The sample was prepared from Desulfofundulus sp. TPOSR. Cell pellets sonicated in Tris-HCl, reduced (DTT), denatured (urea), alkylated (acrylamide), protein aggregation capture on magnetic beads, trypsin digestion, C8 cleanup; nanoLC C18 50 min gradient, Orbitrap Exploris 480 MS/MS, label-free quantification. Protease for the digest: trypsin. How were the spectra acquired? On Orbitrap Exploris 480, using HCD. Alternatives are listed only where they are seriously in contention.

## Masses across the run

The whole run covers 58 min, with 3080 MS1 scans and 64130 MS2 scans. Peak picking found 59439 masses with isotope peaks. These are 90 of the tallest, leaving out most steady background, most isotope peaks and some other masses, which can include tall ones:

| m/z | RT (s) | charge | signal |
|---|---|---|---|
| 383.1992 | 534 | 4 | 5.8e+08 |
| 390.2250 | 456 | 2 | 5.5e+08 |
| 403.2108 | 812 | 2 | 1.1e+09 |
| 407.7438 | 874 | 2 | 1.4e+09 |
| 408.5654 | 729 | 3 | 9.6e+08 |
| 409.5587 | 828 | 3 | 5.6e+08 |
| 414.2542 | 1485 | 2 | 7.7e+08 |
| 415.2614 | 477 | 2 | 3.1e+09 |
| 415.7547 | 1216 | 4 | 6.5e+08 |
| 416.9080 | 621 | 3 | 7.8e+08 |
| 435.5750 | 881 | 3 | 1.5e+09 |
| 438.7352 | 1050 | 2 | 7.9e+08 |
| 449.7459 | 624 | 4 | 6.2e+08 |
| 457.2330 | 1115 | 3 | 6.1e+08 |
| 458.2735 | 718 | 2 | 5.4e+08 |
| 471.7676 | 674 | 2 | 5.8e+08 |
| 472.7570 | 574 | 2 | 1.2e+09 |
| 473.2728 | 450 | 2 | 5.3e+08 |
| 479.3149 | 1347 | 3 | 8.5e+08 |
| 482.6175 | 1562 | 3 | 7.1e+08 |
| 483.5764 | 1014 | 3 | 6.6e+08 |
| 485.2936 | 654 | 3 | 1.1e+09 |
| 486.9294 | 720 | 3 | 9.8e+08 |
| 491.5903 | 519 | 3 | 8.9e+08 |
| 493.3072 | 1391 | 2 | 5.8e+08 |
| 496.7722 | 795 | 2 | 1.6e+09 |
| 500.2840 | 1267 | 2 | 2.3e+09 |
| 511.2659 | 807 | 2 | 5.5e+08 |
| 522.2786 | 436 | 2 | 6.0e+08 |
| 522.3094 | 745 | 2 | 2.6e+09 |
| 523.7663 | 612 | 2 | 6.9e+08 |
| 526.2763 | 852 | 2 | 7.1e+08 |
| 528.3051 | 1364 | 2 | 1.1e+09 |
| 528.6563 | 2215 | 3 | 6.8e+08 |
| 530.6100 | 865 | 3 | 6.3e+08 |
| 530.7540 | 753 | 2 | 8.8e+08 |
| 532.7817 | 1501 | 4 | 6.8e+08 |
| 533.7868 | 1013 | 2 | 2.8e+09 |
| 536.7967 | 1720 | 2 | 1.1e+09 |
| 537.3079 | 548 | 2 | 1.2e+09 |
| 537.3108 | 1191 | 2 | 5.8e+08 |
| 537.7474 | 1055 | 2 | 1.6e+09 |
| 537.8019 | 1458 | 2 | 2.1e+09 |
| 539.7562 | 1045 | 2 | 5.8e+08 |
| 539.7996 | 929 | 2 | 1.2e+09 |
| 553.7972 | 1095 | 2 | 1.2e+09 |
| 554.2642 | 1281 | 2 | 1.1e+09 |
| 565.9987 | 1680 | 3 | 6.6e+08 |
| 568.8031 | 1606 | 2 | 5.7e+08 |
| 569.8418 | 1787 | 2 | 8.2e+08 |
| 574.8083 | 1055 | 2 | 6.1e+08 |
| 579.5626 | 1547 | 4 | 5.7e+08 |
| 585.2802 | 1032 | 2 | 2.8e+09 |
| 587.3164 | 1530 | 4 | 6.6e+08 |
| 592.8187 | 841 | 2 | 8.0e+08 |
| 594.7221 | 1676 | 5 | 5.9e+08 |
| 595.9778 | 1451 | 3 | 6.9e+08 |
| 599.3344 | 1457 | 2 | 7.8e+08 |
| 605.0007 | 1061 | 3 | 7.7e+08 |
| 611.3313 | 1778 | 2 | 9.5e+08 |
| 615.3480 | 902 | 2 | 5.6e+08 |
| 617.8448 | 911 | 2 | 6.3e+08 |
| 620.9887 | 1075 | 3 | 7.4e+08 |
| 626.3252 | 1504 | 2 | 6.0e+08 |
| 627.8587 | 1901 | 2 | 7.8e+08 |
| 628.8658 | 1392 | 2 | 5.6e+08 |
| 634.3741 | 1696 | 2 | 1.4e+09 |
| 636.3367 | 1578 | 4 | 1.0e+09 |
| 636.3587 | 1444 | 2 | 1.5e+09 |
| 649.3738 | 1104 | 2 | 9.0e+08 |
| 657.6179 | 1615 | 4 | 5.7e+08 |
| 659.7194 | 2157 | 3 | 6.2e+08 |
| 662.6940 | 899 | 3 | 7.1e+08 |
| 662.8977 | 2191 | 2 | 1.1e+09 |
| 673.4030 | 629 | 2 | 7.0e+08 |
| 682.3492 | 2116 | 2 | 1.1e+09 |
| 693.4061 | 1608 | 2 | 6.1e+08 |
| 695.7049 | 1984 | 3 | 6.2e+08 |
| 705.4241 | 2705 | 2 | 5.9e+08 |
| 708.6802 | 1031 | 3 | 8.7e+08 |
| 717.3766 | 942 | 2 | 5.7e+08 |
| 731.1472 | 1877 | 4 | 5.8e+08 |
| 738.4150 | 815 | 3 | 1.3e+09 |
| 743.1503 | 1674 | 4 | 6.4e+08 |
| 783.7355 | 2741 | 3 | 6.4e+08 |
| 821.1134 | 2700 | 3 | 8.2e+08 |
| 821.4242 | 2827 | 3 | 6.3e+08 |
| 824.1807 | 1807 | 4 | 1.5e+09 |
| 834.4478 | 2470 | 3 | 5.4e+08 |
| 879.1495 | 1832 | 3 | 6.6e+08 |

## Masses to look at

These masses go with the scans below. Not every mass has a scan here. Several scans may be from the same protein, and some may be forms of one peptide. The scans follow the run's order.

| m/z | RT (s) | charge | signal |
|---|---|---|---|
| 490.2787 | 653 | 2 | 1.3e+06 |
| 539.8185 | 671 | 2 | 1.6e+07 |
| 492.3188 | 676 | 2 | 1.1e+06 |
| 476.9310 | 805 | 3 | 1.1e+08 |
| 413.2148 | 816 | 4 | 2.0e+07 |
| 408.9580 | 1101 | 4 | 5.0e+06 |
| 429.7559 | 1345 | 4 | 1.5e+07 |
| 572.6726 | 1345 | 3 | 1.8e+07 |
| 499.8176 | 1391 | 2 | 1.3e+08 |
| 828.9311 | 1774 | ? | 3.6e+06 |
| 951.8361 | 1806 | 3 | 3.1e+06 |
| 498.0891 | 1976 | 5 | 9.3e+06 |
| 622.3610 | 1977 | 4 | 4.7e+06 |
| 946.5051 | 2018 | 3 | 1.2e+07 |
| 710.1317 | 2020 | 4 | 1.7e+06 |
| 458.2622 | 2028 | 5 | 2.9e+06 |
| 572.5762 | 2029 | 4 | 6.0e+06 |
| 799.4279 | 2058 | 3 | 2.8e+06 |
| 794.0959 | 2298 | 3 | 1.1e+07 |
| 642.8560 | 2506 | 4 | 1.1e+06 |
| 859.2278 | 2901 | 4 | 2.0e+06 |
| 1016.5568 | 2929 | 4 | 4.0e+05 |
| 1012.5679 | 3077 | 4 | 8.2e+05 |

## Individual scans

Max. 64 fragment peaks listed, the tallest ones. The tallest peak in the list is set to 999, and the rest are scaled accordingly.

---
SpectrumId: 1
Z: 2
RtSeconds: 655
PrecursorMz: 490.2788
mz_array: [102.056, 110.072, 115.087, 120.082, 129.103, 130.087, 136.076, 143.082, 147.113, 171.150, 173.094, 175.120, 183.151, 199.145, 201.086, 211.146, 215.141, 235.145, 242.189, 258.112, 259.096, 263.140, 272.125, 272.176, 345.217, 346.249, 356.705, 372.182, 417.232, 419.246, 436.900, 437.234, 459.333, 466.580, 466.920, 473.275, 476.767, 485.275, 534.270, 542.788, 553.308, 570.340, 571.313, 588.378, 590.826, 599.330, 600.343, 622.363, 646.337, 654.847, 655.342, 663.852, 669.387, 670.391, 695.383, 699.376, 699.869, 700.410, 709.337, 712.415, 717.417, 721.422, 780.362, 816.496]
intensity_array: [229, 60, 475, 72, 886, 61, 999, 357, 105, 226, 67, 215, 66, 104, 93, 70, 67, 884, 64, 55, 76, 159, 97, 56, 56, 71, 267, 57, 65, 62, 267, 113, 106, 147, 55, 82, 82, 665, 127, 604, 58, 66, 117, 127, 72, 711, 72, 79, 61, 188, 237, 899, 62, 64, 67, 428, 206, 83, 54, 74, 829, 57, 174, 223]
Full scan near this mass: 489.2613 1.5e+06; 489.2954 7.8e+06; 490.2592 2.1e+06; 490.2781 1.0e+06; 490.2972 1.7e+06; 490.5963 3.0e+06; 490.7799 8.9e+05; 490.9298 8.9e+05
Fragment annotation: y1 at 147.113 | y3 at 346.249 | y4 at 459.333 | y5 at 588.378 | y6 at 717.417 | y7 at 816.496 | b2 at 263.140 | b7(2+) at 417.232 | y1-H2O at 129.103 | y1-NH3 at 130.087 | a2 at 235.145 | EEL internal at 372.182 | E immonium at 102.056 | Y immonium at 136.076
Rank 1: YVEELKAK (near certain, 99%)
Protein: TRAP-type C4-dicarboxylate transport system, substrate-binding protein (SAMN02745219_00230, A0A1M6APT6, Desulfofundulus thermosubterraneus)

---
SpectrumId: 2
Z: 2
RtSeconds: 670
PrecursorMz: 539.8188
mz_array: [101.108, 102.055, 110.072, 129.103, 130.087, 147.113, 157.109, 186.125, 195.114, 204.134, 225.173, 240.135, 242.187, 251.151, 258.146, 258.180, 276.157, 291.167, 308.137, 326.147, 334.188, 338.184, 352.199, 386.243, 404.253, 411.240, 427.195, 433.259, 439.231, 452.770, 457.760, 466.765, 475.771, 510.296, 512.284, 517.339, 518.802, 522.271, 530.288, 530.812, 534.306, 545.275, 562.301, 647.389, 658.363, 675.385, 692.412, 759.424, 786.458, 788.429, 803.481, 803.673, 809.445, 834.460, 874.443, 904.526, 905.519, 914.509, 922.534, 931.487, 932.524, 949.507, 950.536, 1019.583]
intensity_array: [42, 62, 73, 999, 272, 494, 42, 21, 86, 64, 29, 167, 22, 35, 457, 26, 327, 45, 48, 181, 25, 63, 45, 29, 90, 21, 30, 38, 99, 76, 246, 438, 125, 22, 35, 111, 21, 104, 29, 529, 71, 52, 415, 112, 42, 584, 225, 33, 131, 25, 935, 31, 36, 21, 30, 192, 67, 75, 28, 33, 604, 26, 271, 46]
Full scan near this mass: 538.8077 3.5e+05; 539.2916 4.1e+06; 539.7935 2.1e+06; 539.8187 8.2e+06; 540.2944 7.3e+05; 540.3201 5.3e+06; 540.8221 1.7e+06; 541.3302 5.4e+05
Fragment annotation: y1 at 147.113 | y2 at 276.157 | y3 at 404.253 | y4 at 517.339 | y6 at 809.445 | y7 at 922.534 | b3 at 433.259 | b4 at 562.301 | b5 at 675.385 | b6 at 803.481 | b7 at 932.524 | b7(2+) at 466.765 | y1-H2O at 129.103 | y1-NH3 at 130.087 | y2-H2O at 258.146 | y3-H2O at 386.243 | y7-H2O at 904.526 | b4-NH3 at 545.275 | b5-NH3 at 658.363 | b6-NH3 at 786.458 | b7-H2O at 914.509 | b7-H2O(2+) at 457.760 | a4 at 534.306 | a5 at 647.389 | precursor-H2O(2+) at 530.812 | LK internal at 242.187 | K immonium at 101.108 | E immonium at 102.055
Rank 1: RLYELKEK (near certain, 99%)
Protein: TRAP-type C4-dicarboxylate transport system, substrate-binding protein (SAMN02745219_00230, A0A1M6APT6, Desulfofundulus thermosubterraneus)

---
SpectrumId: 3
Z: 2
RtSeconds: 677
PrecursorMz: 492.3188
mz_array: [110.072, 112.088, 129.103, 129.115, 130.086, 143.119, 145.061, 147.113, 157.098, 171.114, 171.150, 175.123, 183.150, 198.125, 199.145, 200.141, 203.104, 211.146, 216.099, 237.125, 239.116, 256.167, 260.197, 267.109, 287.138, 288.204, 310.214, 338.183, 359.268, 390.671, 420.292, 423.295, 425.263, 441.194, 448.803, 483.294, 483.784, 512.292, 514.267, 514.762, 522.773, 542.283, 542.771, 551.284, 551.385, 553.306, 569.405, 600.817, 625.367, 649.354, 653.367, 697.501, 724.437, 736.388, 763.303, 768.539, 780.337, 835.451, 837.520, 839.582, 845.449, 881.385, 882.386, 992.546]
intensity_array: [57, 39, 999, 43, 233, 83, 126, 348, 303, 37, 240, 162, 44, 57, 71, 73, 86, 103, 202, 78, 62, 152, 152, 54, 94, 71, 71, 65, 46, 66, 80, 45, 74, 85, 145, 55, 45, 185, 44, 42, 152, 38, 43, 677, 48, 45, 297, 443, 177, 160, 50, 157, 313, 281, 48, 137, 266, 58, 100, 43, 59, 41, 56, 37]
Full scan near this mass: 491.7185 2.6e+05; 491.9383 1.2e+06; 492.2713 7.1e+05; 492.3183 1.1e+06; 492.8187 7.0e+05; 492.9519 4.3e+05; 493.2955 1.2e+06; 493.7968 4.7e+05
Fragment annotation: y1 at 147.113 | y2 at 260.197 | y3 at 359.268 | y5 at 569.405 | y6 at 697.501 | y7 at 768.539 | y8 at 839.582 | y8(2+) at 420.292 | y9(2+) at 448.803 | b2 at 145.061 | b3 at 216.099 | b4 at 287.138 | b6 at 512.292 | b7 at 625.367 | b8 at 724.437 | b9 at 837.520 | y1-H2O at 129.103 | y1-NH3 at 130.086 | PIV internal at 310.214
Rank 1: SGAAKPIVLK (near certain, 99%)
Protein: TRAP-type C4-dicarboxylate transport system, substrate-binding protein (SAMN02745219_00230, A0A1M6APT6, Desulfofundulus thermosubterraneus)

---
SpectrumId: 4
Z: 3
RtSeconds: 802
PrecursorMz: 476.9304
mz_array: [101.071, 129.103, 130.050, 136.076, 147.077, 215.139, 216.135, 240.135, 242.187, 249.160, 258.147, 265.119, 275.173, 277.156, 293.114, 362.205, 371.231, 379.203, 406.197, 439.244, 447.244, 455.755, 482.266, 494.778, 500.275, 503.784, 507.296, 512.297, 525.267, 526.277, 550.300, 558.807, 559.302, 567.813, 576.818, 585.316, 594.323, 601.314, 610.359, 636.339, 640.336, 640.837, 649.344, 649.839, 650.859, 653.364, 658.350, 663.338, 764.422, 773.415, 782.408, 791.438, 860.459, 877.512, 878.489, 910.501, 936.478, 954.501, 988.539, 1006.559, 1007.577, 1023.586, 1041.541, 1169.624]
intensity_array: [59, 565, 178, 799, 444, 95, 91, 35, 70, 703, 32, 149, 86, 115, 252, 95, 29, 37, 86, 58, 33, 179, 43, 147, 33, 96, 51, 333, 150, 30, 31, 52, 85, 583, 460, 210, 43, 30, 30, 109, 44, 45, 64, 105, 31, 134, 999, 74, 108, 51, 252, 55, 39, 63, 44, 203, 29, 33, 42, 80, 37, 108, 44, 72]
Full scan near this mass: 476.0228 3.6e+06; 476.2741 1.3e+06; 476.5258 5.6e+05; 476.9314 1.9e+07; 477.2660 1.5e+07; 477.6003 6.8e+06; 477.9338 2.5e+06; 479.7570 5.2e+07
Fragment annotation: y1 at 147.077 | y2 at 275.173 | y3 at 362.205 | y4 at 525.267 | y5 at 653.364 | y6 at 782.408 | y7 at 910.501 | y7(2+) at 455.755 | y8 at 1023.586 | y8(2+) at 512.297 | y9(2+) at 576.818 | y10(2+) at 658.350 | b2 at 277.156 | b3 at 406.197 | y1-NH3 at 130.050 | y2-NH3 at 258.147 | y5-NH3 at 636.339 | y7-NH3(2+) at 447.244 | y8-NH3 at 1006.559 | y8-NH3(2+) at 503.784 | y9-H2O(2+) at 567.813 | y10-H2O(2+) at 649.344 | y10-NH3(2+) at 649.839 | a2 at 249.160 | SK internal at 216.135 | LK internal at 242.187 | YE-CO internal at 265.119 | YE internal at 293.114 | ELK internal at 371.231 | ELKE internal at 500.275 | KYSK internal at 507.296 | Q immonium at 101.071 | Y immonium at 136.076
Rank 1: LYELKEKYSKQ (near certain, 99%)
Protein: TRAP-type C4-dicarboxylate transport system, substrate-binding protein (SAMN02745219_00230, A0A1M6APT6, Desulfofundulus thermosubterraneus)

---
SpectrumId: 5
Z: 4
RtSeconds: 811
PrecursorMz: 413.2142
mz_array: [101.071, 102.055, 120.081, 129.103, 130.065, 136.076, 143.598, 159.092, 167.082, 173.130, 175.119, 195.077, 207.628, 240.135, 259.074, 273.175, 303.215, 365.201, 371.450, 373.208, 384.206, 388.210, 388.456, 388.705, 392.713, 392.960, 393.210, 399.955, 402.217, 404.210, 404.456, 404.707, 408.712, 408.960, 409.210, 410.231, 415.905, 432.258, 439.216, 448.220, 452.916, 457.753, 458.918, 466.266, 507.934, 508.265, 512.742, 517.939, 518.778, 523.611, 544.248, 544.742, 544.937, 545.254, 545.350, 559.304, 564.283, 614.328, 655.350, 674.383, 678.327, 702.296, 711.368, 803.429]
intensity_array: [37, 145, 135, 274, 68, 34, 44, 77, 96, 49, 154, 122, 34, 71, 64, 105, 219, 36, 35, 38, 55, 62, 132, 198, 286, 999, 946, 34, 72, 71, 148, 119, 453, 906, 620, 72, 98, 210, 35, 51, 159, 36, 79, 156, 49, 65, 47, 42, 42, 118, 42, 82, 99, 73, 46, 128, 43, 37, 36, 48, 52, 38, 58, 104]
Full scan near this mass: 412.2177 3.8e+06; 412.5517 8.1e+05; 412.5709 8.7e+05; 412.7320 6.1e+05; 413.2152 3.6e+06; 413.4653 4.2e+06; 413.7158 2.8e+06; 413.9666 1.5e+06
Fragment annotation: y1 at 175.119 | y2 at 303.215 | y3 at 432.258 | y4 at 545.350 | y4(2+) at 273.175 | y5 at 674.383 | y6 at 803.429 | y6(2+) at 402.217 | y7(2+) at 466.266 | y8(2+) at 559.304 | y8(3+) at 373.208 | y9(3+) at 415.905 | y10(3+) at 458.918 | y11(3+) at 507.934 | y2-NH3(2+) at 143.598 | y3-H2O(2+) at 207.628 | y6-H2O(2+) at 393.210 | y7-NH3(2+) at 457.753 | b2-NH3 at 259.074 | b5-NH3 at 702.296 | b8-H2O(2+) at 544.248 | b8-NH3(2+) at 544.742 | a1 at 101.071 | precursor-H2O(4+) at 408.712 | precursor-NH3(4+) at 408.960 | E immonium at 102.055 | W immonium at 159.092 | precursor-NH3(4+)+i at 409.210 | y11(3+)+i at 508.265
Rank 1: QM(+15.99)EKWKEELEKR (near certain, 99%)
Protein: TRAP-type C4-dicarboxylate transport system, substrate-binding protein (SAMN02745219_00230, A0A1M6APT6, Desulfofundulus thermosubterraneus)

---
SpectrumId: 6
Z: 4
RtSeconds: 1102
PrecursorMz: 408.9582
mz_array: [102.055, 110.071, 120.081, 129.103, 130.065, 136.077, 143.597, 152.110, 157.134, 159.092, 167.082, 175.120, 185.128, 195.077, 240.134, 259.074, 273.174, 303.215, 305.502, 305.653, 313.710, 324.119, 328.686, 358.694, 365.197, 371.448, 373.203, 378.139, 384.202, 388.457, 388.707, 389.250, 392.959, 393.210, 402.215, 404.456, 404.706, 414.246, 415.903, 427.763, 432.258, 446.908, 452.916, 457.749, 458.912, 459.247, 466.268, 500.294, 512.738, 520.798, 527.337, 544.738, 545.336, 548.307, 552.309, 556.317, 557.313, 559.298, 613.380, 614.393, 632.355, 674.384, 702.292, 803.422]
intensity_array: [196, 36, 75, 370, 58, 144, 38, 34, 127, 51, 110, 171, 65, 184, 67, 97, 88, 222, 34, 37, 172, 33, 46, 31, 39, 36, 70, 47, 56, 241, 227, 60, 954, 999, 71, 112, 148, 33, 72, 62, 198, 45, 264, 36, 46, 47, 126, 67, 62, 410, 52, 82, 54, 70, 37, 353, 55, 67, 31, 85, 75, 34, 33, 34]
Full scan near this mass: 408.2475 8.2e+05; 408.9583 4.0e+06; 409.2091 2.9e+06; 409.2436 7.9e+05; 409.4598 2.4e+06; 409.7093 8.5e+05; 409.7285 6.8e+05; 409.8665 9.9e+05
Relative to scan 5, the neutral mass is about 17.02 Da lighter. The peaks in common include that scan's y5, y6, y6(2+), y7(2+), y8(2+), y8(3+), y9(3+) and y10(3+).
Fragment annotation: y1 at 175.120 | y2 at 303.215 | y2(2+) at 152.110 | y3 at 432.258 | y4 at 545.336 | y4(2+) at 273.174 | y5 at 674.384 | y6 at 803.422 | y6(2+) at 402.215 | y7(2+) at 466.268 | y8(2+) at 559.298 | y8(3+) at 373.203 | y9(3+) at 415.903 | y10(3+) at 458.912 | b2 at 259.074 | b5 at 702.292 | b8(2+) at 544.738 | y2-NH3(2+) at 143.597 | y3-H2O at 414.246 | y4-H2O at 527.337 | y5-H2O(2+) at 328.686 | y6-H2O(2+) at 393.210 | y7-NH3(2+) at 457.749 | b2-CH4SO at 195.077 | b3-CH4SO at 324.119 | precursor-CH4SO(4+) at 392.959 | precursor-H2O(4+) at 404.456 | precursor-NH3(4+) at 404.706 | E immonium at 102.055 | W immonium at 159.092 | y10(3+)+i at 459.247
Rank 1: (-17.03)-QM(+15.99)EKWKEELEKR (near certain, 99%)
Protein: TRAP-type C4-dicarboxylate transport system, substrate-binding protein (SAMN02745219_00230, A0A1M6APT6, Desulfofundulus thermosubterraneus)

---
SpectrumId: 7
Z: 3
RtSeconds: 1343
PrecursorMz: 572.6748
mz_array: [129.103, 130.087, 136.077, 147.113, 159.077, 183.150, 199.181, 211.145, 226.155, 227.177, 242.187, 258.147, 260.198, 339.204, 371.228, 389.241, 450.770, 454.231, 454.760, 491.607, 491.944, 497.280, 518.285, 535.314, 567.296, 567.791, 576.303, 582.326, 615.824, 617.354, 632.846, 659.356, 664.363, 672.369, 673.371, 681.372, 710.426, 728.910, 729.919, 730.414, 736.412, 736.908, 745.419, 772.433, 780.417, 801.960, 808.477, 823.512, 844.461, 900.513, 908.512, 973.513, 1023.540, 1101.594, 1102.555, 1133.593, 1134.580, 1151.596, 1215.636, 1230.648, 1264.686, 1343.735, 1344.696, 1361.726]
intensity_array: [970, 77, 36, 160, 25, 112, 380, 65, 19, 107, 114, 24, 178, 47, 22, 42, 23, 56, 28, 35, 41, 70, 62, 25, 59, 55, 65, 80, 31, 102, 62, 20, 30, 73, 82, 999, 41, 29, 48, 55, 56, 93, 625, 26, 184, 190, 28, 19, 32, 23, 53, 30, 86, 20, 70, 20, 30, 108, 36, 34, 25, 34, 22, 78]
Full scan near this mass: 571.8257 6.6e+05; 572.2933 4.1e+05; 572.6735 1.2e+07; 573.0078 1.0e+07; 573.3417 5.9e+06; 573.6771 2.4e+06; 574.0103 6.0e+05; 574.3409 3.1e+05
Fragment annotation: y1 at 147.113 | y2 at 260.198 | y3 at 389.241 | y4 at 518.285 | y5 at 617.354 | y6 at 780.417 | y7 at 908.512 | y7(2+) at 454.760 | y8 at 1023.540 | y9 at 1151.596 | y9(2+) at 576.303 | y10 at 1264.686 | y10(2+) at 632.846 | y11 at 1361.726 | y11(2+) at 681.372 | y12(2+) at 745.419 | y12(3+) at 497.280 | y13(2+) at 801.960 | b2 at 227.177 | b12(2+) at 728.910 | y1-H2O at 129.103 | y1-NH3 at 130.087 | y2-H2O at 242.187 | y3-H2O at 371.228 | y9-H2O at 1133.593 | y9-NH3 at 1134.580 | y9-H2O(2+) at 567.296 | y9-NH3(2+) at 567.791 | y11-H2O at 1343.735 | y11-H2O(2+) at 672.369 | y12-H2O(2+) at 736.412 | y12-NH3(2+) at 736.908 | a2 at 199.181 | PI-CO internal at 183.150 | PI internal at 211.145 | KP internal at 226.155 | PIQ internal at 339.204 | PIQD internal at 454.231 | PIQDK internal at 582.326 | Y immonium at 136.077
Rank 1: ILKPIQDKYVEELK (near certain, 99%)
Protein: TRAP-type C4-dicarboxylate transport system, substrate-binding protein (SAMN02745219_00230, A0A1M6APT6, Desulfofundulus thermosubterraneus)

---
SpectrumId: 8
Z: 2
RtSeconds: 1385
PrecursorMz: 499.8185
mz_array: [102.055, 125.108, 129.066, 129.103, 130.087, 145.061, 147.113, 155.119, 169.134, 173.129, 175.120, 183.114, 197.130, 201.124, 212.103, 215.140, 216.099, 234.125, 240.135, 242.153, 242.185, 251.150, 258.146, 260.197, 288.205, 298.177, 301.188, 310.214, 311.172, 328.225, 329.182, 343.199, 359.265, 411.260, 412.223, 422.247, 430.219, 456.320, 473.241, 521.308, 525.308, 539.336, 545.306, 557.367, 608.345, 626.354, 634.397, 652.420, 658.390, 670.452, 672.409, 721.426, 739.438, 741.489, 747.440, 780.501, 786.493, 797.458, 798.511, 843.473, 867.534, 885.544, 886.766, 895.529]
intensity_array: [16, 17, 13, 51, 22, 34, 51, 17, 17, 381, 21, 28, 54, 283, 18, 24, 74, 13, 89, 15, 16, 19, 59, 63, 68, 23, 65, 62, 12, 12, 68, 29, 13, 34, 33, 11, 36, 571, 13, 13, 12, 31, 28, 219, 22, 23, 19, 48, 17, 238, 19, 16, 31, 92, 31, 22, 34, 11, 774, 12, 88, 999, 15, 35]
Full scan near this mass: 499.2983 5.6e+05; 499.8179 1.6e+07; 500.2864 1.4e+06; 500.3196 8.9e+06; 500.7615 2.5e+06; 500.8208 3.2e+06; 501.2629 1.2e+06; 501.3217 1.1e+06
Fragment annotation: y1 at 147.113 | y2 at 260.197 | y3 at 359.265 | y4 at 456.320 | y5 at 557.367 | y6 at 670.452 | y7 at 741.489 | y8 at 798.511 | y9 at 885.544 | b2 at 201.124 | b3 at 258.146 | b4 at 329.182 | b8 at 739.438 | y1-H2O at 129.103 | y1-NH3 at 130.087 | y2-H2O at 242.185 | y8-H2O at 780.501 | y9-H2O at 867.534 | b2-H2O at 183.114 | b3-H2O at 240.135 | b4-H2O at 311.172 | b6-H2O at 525.308 | b8-H2O at 721.426 | a2 at 173.129 | a4 at 301.188 | GA internal at 129.066 | SG internal at 145.061 | PV-CO internal at 169.134 | PV internal at 197.130 | LT internal at 215.140 | SGA internal at 216.099 | TPV internal at 298.177 | PVL internal at 310.214 | GALT internal at 343.199 | LTPV internal at 411.260
Rank 1: ISGALTPVLK (near certain, 99%)
Protein: TRAP-type C4-dicarboxylate transport system, substrate-binding protein (SAMN02745219_00230, A0A1M6APT6, Desulfofundulus thermosubterraneus)

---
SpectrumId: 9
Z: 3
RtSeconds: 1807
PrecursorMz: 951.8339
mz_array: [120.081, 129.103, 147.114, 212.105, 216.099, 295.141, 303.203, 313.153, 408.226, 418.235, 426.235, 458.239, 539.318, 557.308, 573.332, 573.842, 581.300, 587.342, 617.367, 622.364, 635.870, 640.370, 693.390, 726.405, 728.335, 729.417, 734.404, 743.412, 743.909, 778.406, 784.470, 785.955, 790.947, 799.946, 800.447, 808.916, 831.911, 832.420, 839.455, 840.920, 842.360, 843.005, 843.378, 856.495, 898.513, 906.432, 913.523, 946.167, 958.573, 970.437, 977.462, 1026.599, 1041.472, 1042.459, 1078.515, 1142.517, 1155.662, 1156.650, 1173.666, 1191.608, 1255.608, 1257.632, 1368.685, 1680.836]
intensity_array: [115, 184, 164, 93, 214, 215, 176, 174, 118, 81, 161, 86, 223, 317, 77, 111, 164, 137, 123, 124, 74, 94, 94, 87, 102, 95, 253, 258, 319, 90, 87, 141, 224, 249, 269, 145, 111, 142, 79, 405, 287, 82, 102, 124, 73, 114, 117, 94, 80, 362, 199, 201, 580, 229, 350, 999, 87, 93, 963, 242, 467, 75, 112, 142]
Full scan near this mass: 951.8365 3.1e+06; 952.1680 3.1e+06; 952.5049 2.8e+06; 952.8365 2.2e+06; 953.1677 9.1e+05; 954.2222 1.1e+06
Fragment annotation: y1 at 147.114 | y3 at 303.203 | y4 at 418.235 | y5 at 581.300 | y6 at 728.335 | y8 at 970.437 | y9 at 1041.472 | y10 at 1142.517 | y11 at 1255.608 | y12 at 1368.685 | y16 at 1680.836 | y16(2+) at 840.920 | b2 at 216.099 | b4 at 458.239 | b5 at 557.308 | b7 at 784.470 | b8 at 913.523 | b9 at 1026.599 | b10 at 1173.666 | b10(2+) at 587.342 | b11(2+) at 635.870 | b14(2+) at 743.412 | b15(2+) at 799.946 | b16(2+) at 856.495 | y1-H2O at 129.103 | y8-CH4SO at 906.432 | y11-CH4SO at 1191.608 | y16-H2O(2+) at 831.911 | y16-NH3(2+) at 832.420 | b10-H2O at 1155.662 | b10-NH3 at 1156.650 | b14-H2O(2+) at 734.404 | b15-H2O(2+) at 790.947 | b17-NH3(2+) at 898.513 | precursor-NH3(3+) at 946.167 | PGG internal at 212.105 | PGGT internal at 313.153 | PGGTL internal at 426.235 | PGGTLL internal at 539.318 | F immonium at 120.081 | b14(2+)+i at 743.909 | b15(2+)+i at 800.447
Rank 1: TNNKVKVELFPGGTLLTAQNM(+15.99)YDGVK (near certain, 99%)
Protein: TRAP-type C4-dicarboxylate transport system, substrate-binding protein (SAMN02745219_00230, A0A1M6APT6, Desulfofundulus thermosubterraneus)

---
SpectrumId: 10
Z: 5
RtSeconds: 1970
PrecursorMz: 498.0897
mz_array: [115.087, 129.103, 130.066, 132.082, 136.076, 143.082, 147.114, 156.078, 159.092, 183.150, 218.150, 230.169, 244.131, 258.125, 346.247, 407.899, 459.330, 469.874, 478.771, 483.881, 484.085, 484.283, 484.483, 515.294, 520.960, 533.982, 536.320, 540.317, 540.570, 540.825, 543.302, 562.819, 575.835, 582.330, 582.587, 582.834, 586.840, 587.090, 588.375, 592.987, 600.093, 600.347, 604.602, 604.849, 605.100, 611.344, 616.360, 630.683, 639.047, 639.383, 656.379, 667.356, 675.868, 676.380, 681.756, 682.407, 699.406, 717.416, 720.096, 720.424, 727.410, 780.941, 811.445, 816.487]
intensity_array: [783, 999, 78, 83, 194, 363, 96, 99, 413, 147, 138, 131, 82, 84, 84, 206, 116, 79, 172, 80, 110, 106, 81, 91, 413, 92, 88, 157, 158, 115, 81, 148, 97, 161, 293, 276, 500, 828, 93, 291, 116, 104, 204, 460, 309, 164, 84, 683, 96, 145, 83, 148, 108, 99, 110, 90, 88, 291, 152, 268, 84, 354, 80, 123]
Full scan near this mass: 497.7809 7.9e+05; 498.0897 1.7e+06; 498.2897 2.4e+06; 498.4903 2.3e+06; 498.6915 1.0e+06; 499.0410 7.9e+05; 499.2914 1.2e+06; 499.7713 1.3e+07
Compared with scan 1, the neutral mass is about 1506.87 Da heavier. Recurring here: scan 1's y1, y3, y4, y5, y6 and y7.
Fragment annotation: y1 at 147.114 | y2 at 218.150 | y3 at 346.247 | y4 at 459.330 | y4(2+) at 230.169 | y5 at 588.375 | y6 at 717.416 | y7 at 816.487 | y11(2+) at 675.868 | y13(2+) at 780.941 | y13(3+) at 520.960 | y16(3+) at 639.047 | y17(3+) at 681.756 | y18(3+) at 720.096 | y20(5+) at 483.881 | b2 at 143.082 | y1-H2O at 129.103 | y6-H2O at 699.406 | b6-H2O at 667.356 | a2 at 115.087 | PIQDK internal at 582.330 | Y immonium at 136.076 | W immonium at 159.092 | y20(5+)+i at 484.085 | y20(5+)+2i at 484.283 | y20(5+)+3i at 484.483 | y16(3+)+i at 639.383 | y18(3+)+i at 720.424
Rank 1: AAWDKILKPIQDKYVEELKAK (near certain, 99%)
Protein: TRAP-type C4-dicarboxylate transport system, substrate-binding protein (SAMN02745219_00230, A0A1M6APT6, Desulfofundulus thermosubterraneus)

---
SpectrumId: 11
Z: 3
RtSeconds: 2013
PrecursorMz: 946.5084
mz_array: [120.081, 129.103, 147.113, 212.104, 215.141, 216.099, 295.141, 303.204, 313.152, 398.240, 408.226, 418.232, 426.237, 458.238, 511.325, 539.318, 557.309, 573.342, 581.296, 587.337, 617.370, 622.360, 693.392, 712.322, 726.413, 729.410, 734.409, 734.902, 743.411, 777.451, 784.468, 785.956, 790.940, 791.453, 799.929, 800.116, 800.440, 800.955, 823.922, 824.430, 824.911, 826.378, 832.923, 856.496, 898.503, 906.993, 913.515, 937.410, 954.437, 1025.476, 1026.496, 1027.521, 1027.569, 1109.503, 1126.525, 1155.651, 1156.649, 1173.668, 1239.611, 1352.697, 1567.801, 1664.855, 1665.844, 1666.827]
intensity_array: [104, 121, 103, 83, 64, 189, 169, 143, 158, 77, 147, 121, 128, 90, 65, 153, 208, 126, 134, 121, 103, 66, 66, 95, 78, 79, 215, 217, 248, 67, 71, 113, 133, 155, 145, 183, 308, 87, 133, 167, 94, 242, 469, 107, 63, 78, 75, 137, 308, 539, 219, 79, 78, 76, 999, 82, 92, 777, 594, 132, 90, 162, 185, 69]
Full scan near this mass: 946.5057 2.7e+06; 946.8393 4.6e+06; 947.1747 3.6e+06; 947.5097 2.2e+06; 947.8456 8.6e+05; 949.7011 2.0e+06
Compared with scan 9, this peptide measures about 15.98 Da lighter. Shared peaks include that scan's b10, b10(2+), b14(2+), b16(2+), y1, y3, y4 and y5. Shifted by that mass, divided by the ion's charge: scan 9's y9 to 1025.476, y10 to 1126.525, y11 to 1239.611, y12 to 1352.697, y16(2+) to 832.923.
Fragment annotation: y1 at 147.113 | y3 at 303.204 | y4 at 418.232 | y5 at 581.296 | y7 at 826.378 | y8 at 954.437 | y9 at 1025.476 | y10 at 1126.525 | y11 at 1239.611 | y12 at 1352.697 | y16(2+) at 832.923 | y19(2+) at 1027.521 | b2 at 216.099 | b4 at 458.238 | b5 at 557.309 | b7 at 784.468 | b8 at 913.515 | b10 at 1173.668 | b10(2+) at 587.337 | b14(2+) at 743.411 | b16(2+) at 856.496 | y1-H2O at 129.103 | y8-NH3 at 937.410 | y10-NH3 at 1109.503 | y16-H2O(2+) at 823.922 | b10-H2O at 1155.651 | b10-NH3 at 1156.649 | b14-H2O(2+) at 734.409 | b14-NH3(2+) at 734.902 | b15-H2O(2+) at 790.940 | b17-NH3(2+) at 898.503 | PGG internal at 212.104 | TL internal at 215.141 | PGGT internal at 313.152 | PGGTL internal at 426.237 | PGGTLL internal at 539.318 | F immonium at 120.081 | y16-H2O(2+)+i at 824.430
Rank 1: TNNKVKVELFPGGTLLTAQNMYDGVK (near certain, 99%)
Protein: TRAP-type C4-dicarboxylate transport system, substrate-binding protein (SAMN02745219_00230, A0A1M6APT6, Desulfofundulus thermosubterraneus)

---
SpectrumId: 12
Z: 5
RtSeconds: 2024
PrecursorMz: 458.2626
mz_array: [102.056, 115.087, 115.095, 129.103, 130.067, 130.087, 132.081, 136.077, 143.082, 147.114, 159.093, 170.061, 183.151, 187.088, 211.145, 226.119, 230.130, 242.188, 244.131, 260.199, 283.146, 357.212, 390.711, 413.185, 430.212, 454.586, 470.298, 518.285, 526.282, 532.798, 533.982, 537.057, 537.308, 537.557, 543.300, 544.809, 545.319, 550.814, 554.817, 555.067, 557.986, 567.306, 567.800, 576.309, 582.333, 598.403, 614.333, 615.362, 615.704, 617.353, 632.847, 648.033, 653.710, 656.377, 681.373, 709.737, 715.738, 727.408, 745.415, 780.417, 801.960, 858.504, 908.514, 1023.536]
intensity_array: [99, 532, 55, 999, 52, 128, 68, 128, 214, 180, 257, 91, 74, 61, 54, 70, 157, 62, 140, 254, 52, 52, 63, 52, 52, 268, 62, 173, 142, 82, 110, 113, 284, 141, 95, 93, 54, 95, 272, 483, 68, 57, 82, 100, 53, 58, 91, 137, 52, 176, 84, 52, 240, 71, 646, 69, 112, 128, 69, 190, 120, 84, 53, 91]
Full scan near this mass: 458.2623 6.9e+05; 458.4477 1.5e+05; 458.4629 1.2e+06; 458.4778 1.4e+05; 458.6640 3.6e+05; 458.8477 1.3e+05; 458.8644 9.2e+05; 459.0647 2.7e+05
Against scan 10, the neutral mass is about 199.14 Da lighter. Shared peaks include scan 10's b2 and y1. Moved by the same mass, divided by the ion's charge: scan 10's y4 to 260.199 (y2 here), y6 to 518.285 (y4 here), y7 to 617.353 (y5 here), y11(2+) to 576.309 (y9(2+) here), y13(2+) to 681.373 (y11(2+) here).
Fragment annotation: y1 at 147.114 | y2 at 260.199 | y4 at 518.285 | y5 at 617.353 | y6 at 780.417 | y6(2+) at 390.711 | y7 at 908.514 | y8 at 1023.536 | y9(2+) at 576.309 | y10(2+) at 632.847 | y11(2+) at 681.373 | y11(3+) at 454.586 | y12(2+) at 745.415 | y13(2+) at 801.960 | y14(2+) at 858.504 | y15(3+) at 615.362 | y16(3+) at 653.710 | y17(3+) at 715.738 | b2 at 143.082 | y1-H2O at 129.103 | y1-NH3 at 130.087 | y2-H2O at 242.188 | y9-H2O(2+) at 567.306 | a2 at 115.087 | PI-CO internal at 183.151 | PI internal at 211.145 | DK internal at 244.131 | DKI internal at 357.212 | WDK internal at 430.212 | DKIL internal at 470.298 | E immonium at 102.056 | Y immonium at 136.077 | W immonium at 159.093
Rank 1: AAWDKILKPIQDKYVEELK (near certain, 99%)
Protein: TRAP-type C4-dicarboxylate transport system, substrate-binding protein (SAMN02745219_00230, A0A1M6APT6, Desulfofundulus thermosubterraneus)

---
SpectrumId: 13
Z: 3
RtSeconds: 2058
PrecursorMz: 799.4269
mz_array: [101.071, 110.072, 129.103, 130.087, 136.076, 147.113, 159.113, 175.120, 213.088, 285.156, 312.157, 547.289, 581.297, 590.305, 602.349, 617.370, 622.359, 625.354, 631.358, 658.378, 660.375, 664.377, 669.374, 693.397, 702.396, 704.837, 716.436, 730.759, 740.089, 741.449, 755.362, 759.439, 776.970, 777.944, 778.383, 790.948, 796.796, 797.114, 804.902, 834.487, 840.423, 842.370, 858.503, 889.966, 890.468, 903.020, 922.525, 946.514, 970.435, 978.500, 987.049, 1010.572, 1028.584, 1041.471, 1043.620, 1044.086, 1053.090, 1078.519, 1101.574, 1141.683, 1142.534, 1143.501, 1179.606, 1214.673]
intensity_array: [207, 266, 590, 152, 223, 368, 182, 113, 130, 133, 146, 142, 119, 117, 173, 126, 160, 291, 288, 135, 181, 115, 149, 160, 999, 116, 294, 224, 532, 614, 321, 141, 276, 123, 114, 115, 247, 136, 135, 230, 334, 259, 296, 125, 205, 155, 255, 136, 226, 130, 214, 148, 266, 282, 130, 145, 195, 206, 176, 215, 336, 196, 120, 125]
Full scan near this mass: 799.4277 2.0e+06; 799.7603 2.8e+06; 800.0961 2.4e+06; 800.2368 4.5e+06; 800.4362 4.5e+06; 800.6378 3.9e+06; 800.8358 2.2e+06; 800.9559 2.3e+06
Compared with scan 9, this peptide measures about 457.22 Da lighter. The peaks in common include that scan's y1, y5, y8 and y9. Moved by the same mass: scan 9's b10 to 716.436 (b6 here).
Fragment annotation: y1 at 147.113 | y5 at 581.297 | y7 at 842.370 | y8 at 970.435 | y9 at 1041.471 | b6 at 716.436 | b10 at 1028.584 | b15(2+) at 777.944 | y1-H2O at 129.103 | y1-NH3 at 130.087 | y10-CH4SO at 1078.519 | y14-NH3(2+) at 755.362 | b10-H2O at 1010.572 | Q immonium at 101.071 | Y immonium at 136.076
Rank 1: VKVELFPGGTLLTAQNM(+15.99)YDGVK (very likely, 90%)
Protein: TRAP-type C4-dicarboxylate transport system, substrate-binding protein (SAMN02745219_00230, A0A1M6APT6, Desulfofundulus thermosubterraneus)

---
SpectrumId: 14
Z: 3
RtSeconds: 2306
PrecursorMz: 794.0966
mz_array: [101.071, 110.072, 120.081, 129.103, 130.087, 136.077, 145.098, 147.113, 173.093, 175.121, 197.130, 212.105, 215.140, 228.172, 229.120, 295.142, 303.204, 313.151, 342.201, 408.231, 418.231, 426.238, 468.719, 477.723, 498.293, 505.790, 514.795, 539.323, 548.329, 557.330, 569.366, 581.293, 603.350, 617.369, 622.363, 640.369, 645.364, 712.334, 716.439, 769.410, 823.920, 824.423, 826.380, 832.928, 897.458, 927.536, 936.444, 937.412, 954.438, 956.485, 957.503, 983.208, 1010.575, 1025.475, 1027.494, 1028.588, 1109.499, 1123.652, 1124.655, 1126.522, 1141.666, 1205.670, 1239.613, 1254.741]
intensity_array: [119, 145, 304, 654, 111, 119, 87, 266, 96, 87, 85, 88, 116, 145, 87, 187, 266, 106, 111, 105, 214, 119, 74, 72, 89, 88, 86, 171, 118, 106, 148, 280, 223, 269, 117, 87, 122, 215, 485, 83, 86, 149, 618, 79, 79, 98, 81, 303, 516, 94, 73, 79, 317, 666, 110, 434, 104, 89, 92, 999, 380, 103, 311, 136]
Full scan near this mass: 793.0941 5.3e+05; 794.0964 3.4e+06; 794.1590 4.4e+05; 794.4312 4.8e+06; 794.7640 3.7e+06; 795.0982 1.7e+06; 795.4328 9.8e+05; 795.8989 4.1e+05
Compared with scan 13, the neutral mass is about 15.99 Da lighter. The peaks in common include scan 13's b6, b10, y1 and y5. Shifted by that mass: scan 13's y7 to 826.380, y8 to 954.438, y9 to 1025.475.
Fragment annotation: y1 at 147.113 | y3 at 303.204 | y4 at 418.231 | y5 at 581.293 | y6 at 712.334 | y7 at 826.380 | y8 at 954.438 | y8(2+) at 477.723 | y9 at 1025.475 | y10 at 1126.522 | y11 at 1239.613 | y16(2+) at 832.928 | b2 at 228.172 | b5 at 569.366 | b6 at 716.439 | b9 at 927.536 | b10 at 1028.588 | b10(2+) at 514.795 | b11 at 1141.666 | b12 at 1254.741 | y1-H2O at 129.103 | y1-NH3 at 130.087 | y8-NH3 at 937.412 | y8-H2O(2+) at 468.719 | y10-NH3 at 1109.499 | y16-H2O(2+) at 823.920 | y17-H2O(2+) at 897.458 | b10-H2O at 1010.575 | b10-H2O(2+) at 505.790 | b11-H2O at 1123.652 | TA-CO internal at 145.098 | TA internal at 173.093 | TL-H2O internal at 197.130 | PGG internal at 212.105 | TL internal at 215.140 | VE internal at 229.120 | PGGT internal at 313.151 | VEL internal at 342.201 | PGGTL internal at 426.238 | PGGTLL internal at 539.323 | Q immonium at 101.071 | F immonium at 120.081 | Y immonium at 136.077 | y16-H2O(2+)+i at 824.423 | b11-H2O+i at 1124.655
Rank 1: VKVELFPGGTLLTAQNMYDGVK (near certain, 99%)
Protein: TRAP-type C4-dicarboxylate transport system, substrate-binding protein (SAMN02745219_00230, A0A1M6APT6, Desulfofundulus thermosubterraneus)

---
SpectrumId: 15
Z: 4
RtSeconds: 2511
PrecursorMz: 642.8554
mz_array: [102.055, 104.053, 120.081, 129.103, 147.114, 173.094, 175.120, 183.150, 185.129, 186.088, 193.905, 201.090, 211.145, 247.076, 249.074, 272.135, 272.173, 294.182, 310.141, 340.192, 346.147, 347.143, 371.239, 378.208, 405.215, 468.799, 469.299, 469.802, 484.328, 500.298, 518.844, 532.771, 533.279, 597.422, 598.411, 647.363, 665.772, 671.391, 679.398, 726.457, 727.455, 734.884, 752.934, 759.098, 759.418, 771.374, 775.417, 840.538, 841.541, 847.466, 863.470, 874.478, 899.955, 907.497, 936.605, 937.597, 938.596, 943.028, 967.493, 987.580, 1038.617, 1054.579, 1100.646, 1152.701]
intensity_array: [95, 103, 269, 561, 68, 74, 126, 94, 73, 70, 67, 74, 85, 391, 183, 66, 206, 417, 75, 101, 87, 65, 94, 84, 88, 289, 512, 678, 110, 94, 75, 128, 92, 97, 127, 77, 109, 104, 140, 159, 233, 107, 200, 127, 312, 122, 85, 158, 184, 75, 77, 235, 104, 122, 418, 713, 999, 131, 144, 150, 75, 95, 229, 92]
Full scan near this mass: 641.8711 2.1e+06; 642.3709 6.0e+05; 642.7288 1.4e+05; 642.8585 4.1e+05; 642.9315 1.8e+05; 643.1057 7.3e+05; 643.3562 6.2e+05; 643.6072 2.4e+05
Fragment annotation: y1 at 147.114 | y2 at 294.182 | y6(2+) at 378.208 | y8 at 967.493 | y9(2+) at 532.771 | y12(2+) at 734.884 | b8 at 874.478 | b9 at 987.580 | b10 at 1100.646 | b12(2+) at 679.398 | b13(2+) at 752.934 | b16(2+) at 907.497 | b17(2+) at 943.028 | y1-H2O at 129.103 | PPD internal at 310.141 | KEF internal at 405.215 | E immonium at 102.055 | F immonium at 120.081
Rank 1: VASRVVFDLIKEFPPDAFKDFK (very likely, 90%)
Protein: TRAP-type C4-dicarboxylate transport system, substrate-binding protein (SAMN02745219_00230, A0A1M6APT6, Desulfofundulus thermosubterraneus)

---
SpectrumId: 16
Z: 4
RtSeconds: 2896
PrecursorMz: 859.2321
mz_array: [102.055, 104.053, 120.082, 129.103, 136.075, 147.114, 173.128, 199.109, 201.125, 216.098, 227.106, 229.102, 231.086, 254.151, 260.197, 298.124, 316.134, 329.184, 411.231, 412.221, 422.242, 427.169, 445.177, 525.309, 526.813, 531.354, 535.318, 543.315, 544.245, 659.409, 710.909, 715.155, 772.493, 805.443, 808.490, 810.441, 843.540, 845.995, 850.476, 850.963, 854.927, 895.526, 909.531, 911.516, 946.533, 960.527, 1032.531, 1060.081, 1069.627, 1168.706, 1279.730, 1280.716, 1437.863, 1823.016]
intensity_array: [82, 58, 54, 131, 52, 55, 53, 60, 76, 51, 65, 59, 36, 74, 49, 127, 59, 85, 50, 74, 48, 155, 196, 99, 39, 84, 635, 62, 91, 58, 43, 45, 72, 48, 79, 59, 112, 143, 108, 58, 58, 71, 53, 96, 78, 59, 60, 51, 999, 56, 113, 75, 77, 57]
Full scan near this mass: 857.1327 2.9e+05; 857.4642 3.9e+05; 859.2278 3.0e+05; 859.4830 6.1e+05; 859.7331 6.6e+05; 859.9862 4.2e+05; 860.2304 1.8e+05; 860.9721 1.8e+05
Relative to scan 8, the neutral mass is about 2435.28 Da heavier. Shared peaks include scan 8's b2, b4, y1 and y2.
Fragment annotation: y1 at 147.114 | y2 at 260.197 | y5 at 531.354 | y6 at 659.409 | y7 at 772.493 | y8 at 843.540 | y10 at 1069.627 | y10(2+) at 535.318 | y11 at 1168.706 | b2 at 201.125 | b4 at 329.184 | b6 at 543.315 | b15 at 1437.863 | b18(2+) at 845.995 | b19(2+) at 911.516 | y1-H2O at 129.103 | y10-NH3(2+) at 526.813 | y12-H2O at 1279.730 | y12-NH3 at 1280.716 | b6-H2O at 525.309 | b15-NH3(2+) at 710.909 | b17-H2O(2+) at 808.490 | b22-H2O(2+) at 1060.081 | a2 at 173.128 | TP internal at 199.109 | SGA internal at 216.098 | PE internal at 227.106 | MP internal at 229.102 | PVG internal at 254.151 | PMS-H2O internal at 298.124 | PMS internal at 316.134 | PMSE internal at 445.177 | PMSEV internal at 544.245 | E immonium at 102.055 | M immonium at 104.053
Rank 1: ISGALTPVLKELGASPVGMPMSEVPEALQTGIIK (very likely, 90%)
Protein: TRAP-type C4-dicarboxylate transport system, substrate-binding protein (SAMN02745219_00230, A0A1M6APT6, Desulfofundulus thermosubterraneus)

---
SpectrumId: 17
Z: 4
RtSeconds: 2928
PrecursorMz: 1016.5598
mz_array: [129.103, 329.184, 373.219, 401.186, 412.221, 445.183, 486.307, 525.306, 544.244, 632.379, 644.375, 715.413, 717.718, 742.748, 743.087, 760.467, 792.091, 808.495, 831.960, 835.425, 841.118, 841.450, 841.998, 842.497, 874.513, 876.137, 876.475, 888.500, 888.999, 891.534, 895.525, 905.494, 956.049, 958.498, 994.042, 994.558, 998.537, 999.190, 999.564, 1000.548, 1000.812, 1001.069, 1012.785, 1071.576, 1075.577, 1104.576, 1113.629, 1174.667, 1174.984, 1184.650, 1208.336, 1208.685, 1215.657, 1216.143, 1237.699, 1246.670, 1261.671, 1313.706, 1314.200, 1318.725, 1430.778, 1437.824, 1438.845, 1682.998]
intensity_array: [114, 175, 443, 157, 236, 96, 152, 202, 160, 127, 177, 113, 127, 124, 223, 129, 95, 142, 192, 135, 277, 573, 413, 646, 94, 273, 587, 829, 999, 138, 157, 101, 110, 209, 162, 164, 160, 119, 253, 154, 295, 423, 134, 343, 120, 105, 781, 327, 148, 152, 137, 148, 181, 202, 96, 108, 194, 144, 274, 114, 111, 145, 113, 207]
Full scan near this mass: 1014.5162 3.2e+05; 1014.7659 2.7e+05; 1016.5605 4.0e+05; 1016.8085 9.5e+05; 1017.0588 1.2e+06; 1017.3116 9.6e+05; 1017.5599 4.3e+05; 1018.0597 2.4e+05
Fragment annotation: y6 at 632.379 | y7 at 760.467 | y14(3+) at 486.307 | y16 at 1682.998 | y16(2+) at 841.998 | y17(2+) at 891.534 | y18(2+) at 956.049 | y19(2+) at 999.564 | y21(2+) at 1113.629 | y21(3+) at 742.748 | y23(2+) at 1215.657 | y25(2+) at 1313.706 | y25(3+) at 876.137 | b4 at 329.184 | b15 at 1437.824 | b6-H2O at 525.306 | b17-H2O(2+) at 808.495 | PVGM(+15.99) internal at 401.186 | PMSEV internal at 544.244 | y21(3+)+i at 743.087 | y16(2+)+i at 842.497 | y25(3+)+i at 876.475 | y25(2+)+i at 1314.200
Rank 1: ISGALTPVLKELGASPVGM(+15.99)PMSEVPEALQTGIIKGLVSSR(+14.02) (long shot, 30%); ISGALTPVLKELGASPVGM(+15.99)PMSEVPEALQTGIIK(+14.02)GLVSSR (long shot, 5%)
Localization is not certain.
Protein: TRAP-type C4-dicarboxylate transport system, substrate-binding protein (SAMN02745219_00230, A0A1M6APT6, Desulfofundulus thermosubterraneus), if the peptide is right

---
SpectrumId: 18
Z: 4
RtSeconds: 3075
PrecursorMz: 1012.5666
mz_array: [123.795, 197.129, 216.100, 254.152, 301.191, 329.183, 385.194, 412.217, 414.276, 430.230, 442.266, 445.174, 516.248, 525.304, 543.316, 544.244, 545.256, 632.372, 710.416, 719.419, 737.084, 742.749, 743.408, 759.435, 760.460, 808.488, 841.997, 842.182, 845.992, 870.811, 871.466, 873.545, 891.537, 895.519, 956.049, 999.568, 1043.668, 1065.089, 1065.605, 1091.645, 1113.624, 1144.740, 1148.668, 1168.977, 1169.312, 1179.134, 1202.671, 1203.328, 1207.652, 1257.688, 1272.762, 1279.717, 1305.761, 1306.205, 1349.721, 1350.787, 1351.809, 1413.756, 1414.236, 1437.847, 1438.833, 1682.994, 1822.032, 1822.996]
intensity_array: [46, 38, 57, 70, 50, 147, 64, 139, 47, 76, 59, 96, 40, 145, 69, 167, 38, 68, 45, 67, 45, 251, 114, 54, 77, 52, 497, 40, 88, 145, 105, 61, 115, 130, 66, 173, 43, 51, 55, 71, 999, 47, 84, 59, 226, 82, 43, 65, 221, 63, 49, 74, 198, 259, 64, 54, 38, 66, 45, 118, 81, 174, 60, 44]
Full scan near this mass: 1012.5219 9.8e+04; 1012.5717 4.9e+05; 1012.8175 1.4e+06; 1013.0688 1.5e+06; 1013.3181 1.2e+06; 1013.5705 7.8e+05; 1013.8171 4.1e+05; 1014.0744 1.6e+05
Fragment annotation: y6 at 632.372 | y7 at 760.460 | y8 at 873.545 | y10 at 1043.668 | y12 at 1272.762 | y16 at 1682.994 | y16(2+) at 841.997 | y17(2+) at 891.537 | y18(2+) at 956.049 | y19(2+) at 999.568 | y20(2+) at 1065.089 | y21(2+) at 1113.624 | y21(3+) at 742.749 | y22(2+) at 1179.134 | y23(2+) at 1207.652 | y25(3+) at 870.811 | y34(3+) at 1168.977 | y35(3+) at 1202.671 | b4 at 329.183 | b5 at 442.266 | b6 at 543.316 | b14 at 1350.787 | b15 at 1437.847 | b15(2+) at 719.419 | b18(2+) at 845.992 | b19 at 1822.032 | b6-H2O at 525.304 | b11-H2O at 1091.645 | b15-H2O(2+) at 710.416 | b16-NH3(2+) at 759.435 | b17-H2O(2+) at 808.488 | a4 at 301.191 | PV internal at 197.129 | SGA internal at 216.100 | PVG internal at 254.152 | PVGM internal at 385.194 | PMSE internal at 445.174 | PMSEV internal at 544.244 | y34(3+)+i at 1169.312
Rank 1: ISGALTPVLKELGASPVGMPMSEVPEALQTGIIKGLVSSR(+14.02) (long shot, 25%); ISGALTPVLKELGASPVGMPMSEVPEALQTGIIK(+14.02)GLVSSR (long shot, 10%)
Localization is not certain.
Protein: TRAP-type C4-dicarboxylate transport system, substrate-binding protein (SAMN02745219_00230, A0A1M6APT6, Desulfofundulus thermosubterraneus), if the peptide is right

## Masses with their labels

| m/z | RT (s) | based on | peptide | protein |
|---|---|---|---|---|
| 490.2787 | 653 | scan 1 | YVEELKAK | TRAP-type C4-dicarboxylate transport system, substrate-binding protein (A0A1M6APT6) |
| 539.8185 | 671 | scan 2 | RLYELKEK | TRAP-type C4-dicarboxylate transport system, substrate-binding protein (A0A1M6APT6) |
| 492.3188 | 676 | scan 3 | SGAAKPIVLK | TRAP-type C4-dicarboxylate transport system, substrate-binding protein (A0A1M6APT6) |
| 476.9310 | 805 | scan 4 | LYELKEKYSKQ | TRAP-type C4-dicarboxylate transport system, substrate-binding protein (A0A1M6APT6) |
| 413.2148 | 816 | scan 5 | QM(+15.99)EKWKEELEKR | TRAP-type C4-dicarboxylate transport system, substrate-binding protein (A0A1M6APT6) |
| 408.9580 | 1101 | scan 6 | (-17.03)-QM(+15.99)EKWKEELEKR | TRAP-type C4-dicarboxylate transport system, substrate-binding protein (A0A1M6APT6) |
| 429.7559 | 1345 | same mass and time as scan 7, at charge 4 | ILKPIQDKYVEELK | TRAP-type C4-dicarboxylate transport system, substrate-binding protein (A0A1M6APT6) |
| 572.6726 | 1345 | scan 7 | ILKPIQDKYVEELK | TRAP-type C4-dicarboxylate transport system, substrate-binding protein (A0A1M6APT6) |
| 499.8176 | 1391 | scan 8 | ISGALTPVLK | TRAP-type C4-dicarboxylate transport system, substrate-binding protein (A0A1M6APT6) |
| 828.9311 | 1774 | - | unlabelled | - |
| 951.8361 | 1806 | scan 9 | TNNKVKVELFPGGTLLTAQNM(+15.99)YDGVK | TRAP-type C4-dicarboxylate transport system, substrate-binding protein (A0A1M6APT6) |
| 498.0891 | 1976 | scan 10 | AAWDKILKPIQDKYVEELKAK | TRAP-type C4-dicarboxylate transport system, substrate-binding protein (A0A1M6APT6) |
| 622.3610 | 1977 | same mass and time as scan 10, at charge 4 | AAWDKILKPIQDKYVEELKAK | TRAP-type C4-dicarboxylate transport system, substrate-binding protein (A0A1M6APT6) |
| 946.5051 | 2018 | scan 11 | TNNKVKVELFPGGTLLTAQNMYDGVK | TRAP-type C4-dicarboxylate transport system, substrate-binding protein (A0A1M6APT6) |
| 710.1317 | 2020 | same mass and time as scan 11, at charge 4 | TNNKVKVELFPGGTLLTAQNMYDGVK | TRAP-type C4-dicarboxylate transport system, substrate-binding protein (A0A1M6APT6) |
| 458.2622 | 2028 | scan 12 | AAWDKILKPIQDKYVEELK | TRAP-type C4-dicarboxylate transport system, substrate-binding protein (A0A1M6APT6) |
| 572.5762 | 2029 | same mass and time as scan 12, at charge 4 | AAWDKILKPIQDKYVEELK | TRAP-type C4-dicarboxylate transport system, substrate-binding protein (A0A1M6APT6) |
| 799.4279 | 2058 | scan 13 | VKVELFPGGTLLTAQNM(+15.99)YDGVK | TRAP-type C4-dicarboxylate transport system, substrate-binding protein (A0A1M6APT6) |
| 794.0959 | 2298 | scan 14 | VKVELFPGGTLLTAQNMYDGVK | TRAP-type C4-dicarboxylate transport system, substrate-binding protein (A0A1M6APT6) |
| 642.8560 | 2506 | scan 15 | VASRVVFDLIKEFPPDAFKDFK | TRAP-type C4-dicarboxylate transport system, substrate-binding protein (A0A1M6APT6) |
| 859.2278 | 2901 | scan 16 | ISGALTPVLKELGASPVGMPMSEVPEALQTGIIK | TRAP-type C4-dicarboxylate transport system, substrate-binding protein (A0A1M6APT6) |
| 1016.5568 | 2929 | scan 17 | ISGALTPVLKELGASPVGM(+15.99)PMSEVPEALQTGIIKGLVSSR(+14.02) (only a guess) | TRAP-type C4-dicarboxylate transport system, substrate-binding protein (A0A1M6APT6), if the peptide is right |
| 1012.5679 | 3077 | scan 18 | ISGALTPVLKELGASPVGMPMSEVPEALQTGIIKGLVSSR(+14.02) (only a guess) | TRAP-type C4-dicarboxylate transport system, substrate-binding protein (A0A1M6APT6), if the peptide is right |

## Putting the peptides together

- Scans 1, 2, 3, 4, 5, 6, 7, 8, 9, 10, 11, 12, 13, 14, 15 and 16: 13 peptides of TRAP-type C4-dicarboxylate transport system, substrate-binding protein (SAMN02745219_00230, A0A1M6APT6, Desulfofundulus thermosubterraneus). These scans cover residues 37-46, 60-97, 132-153, 184-217, 311-331 and 341-352 of its 352 residues. Scans 17 and 18 may belong here too.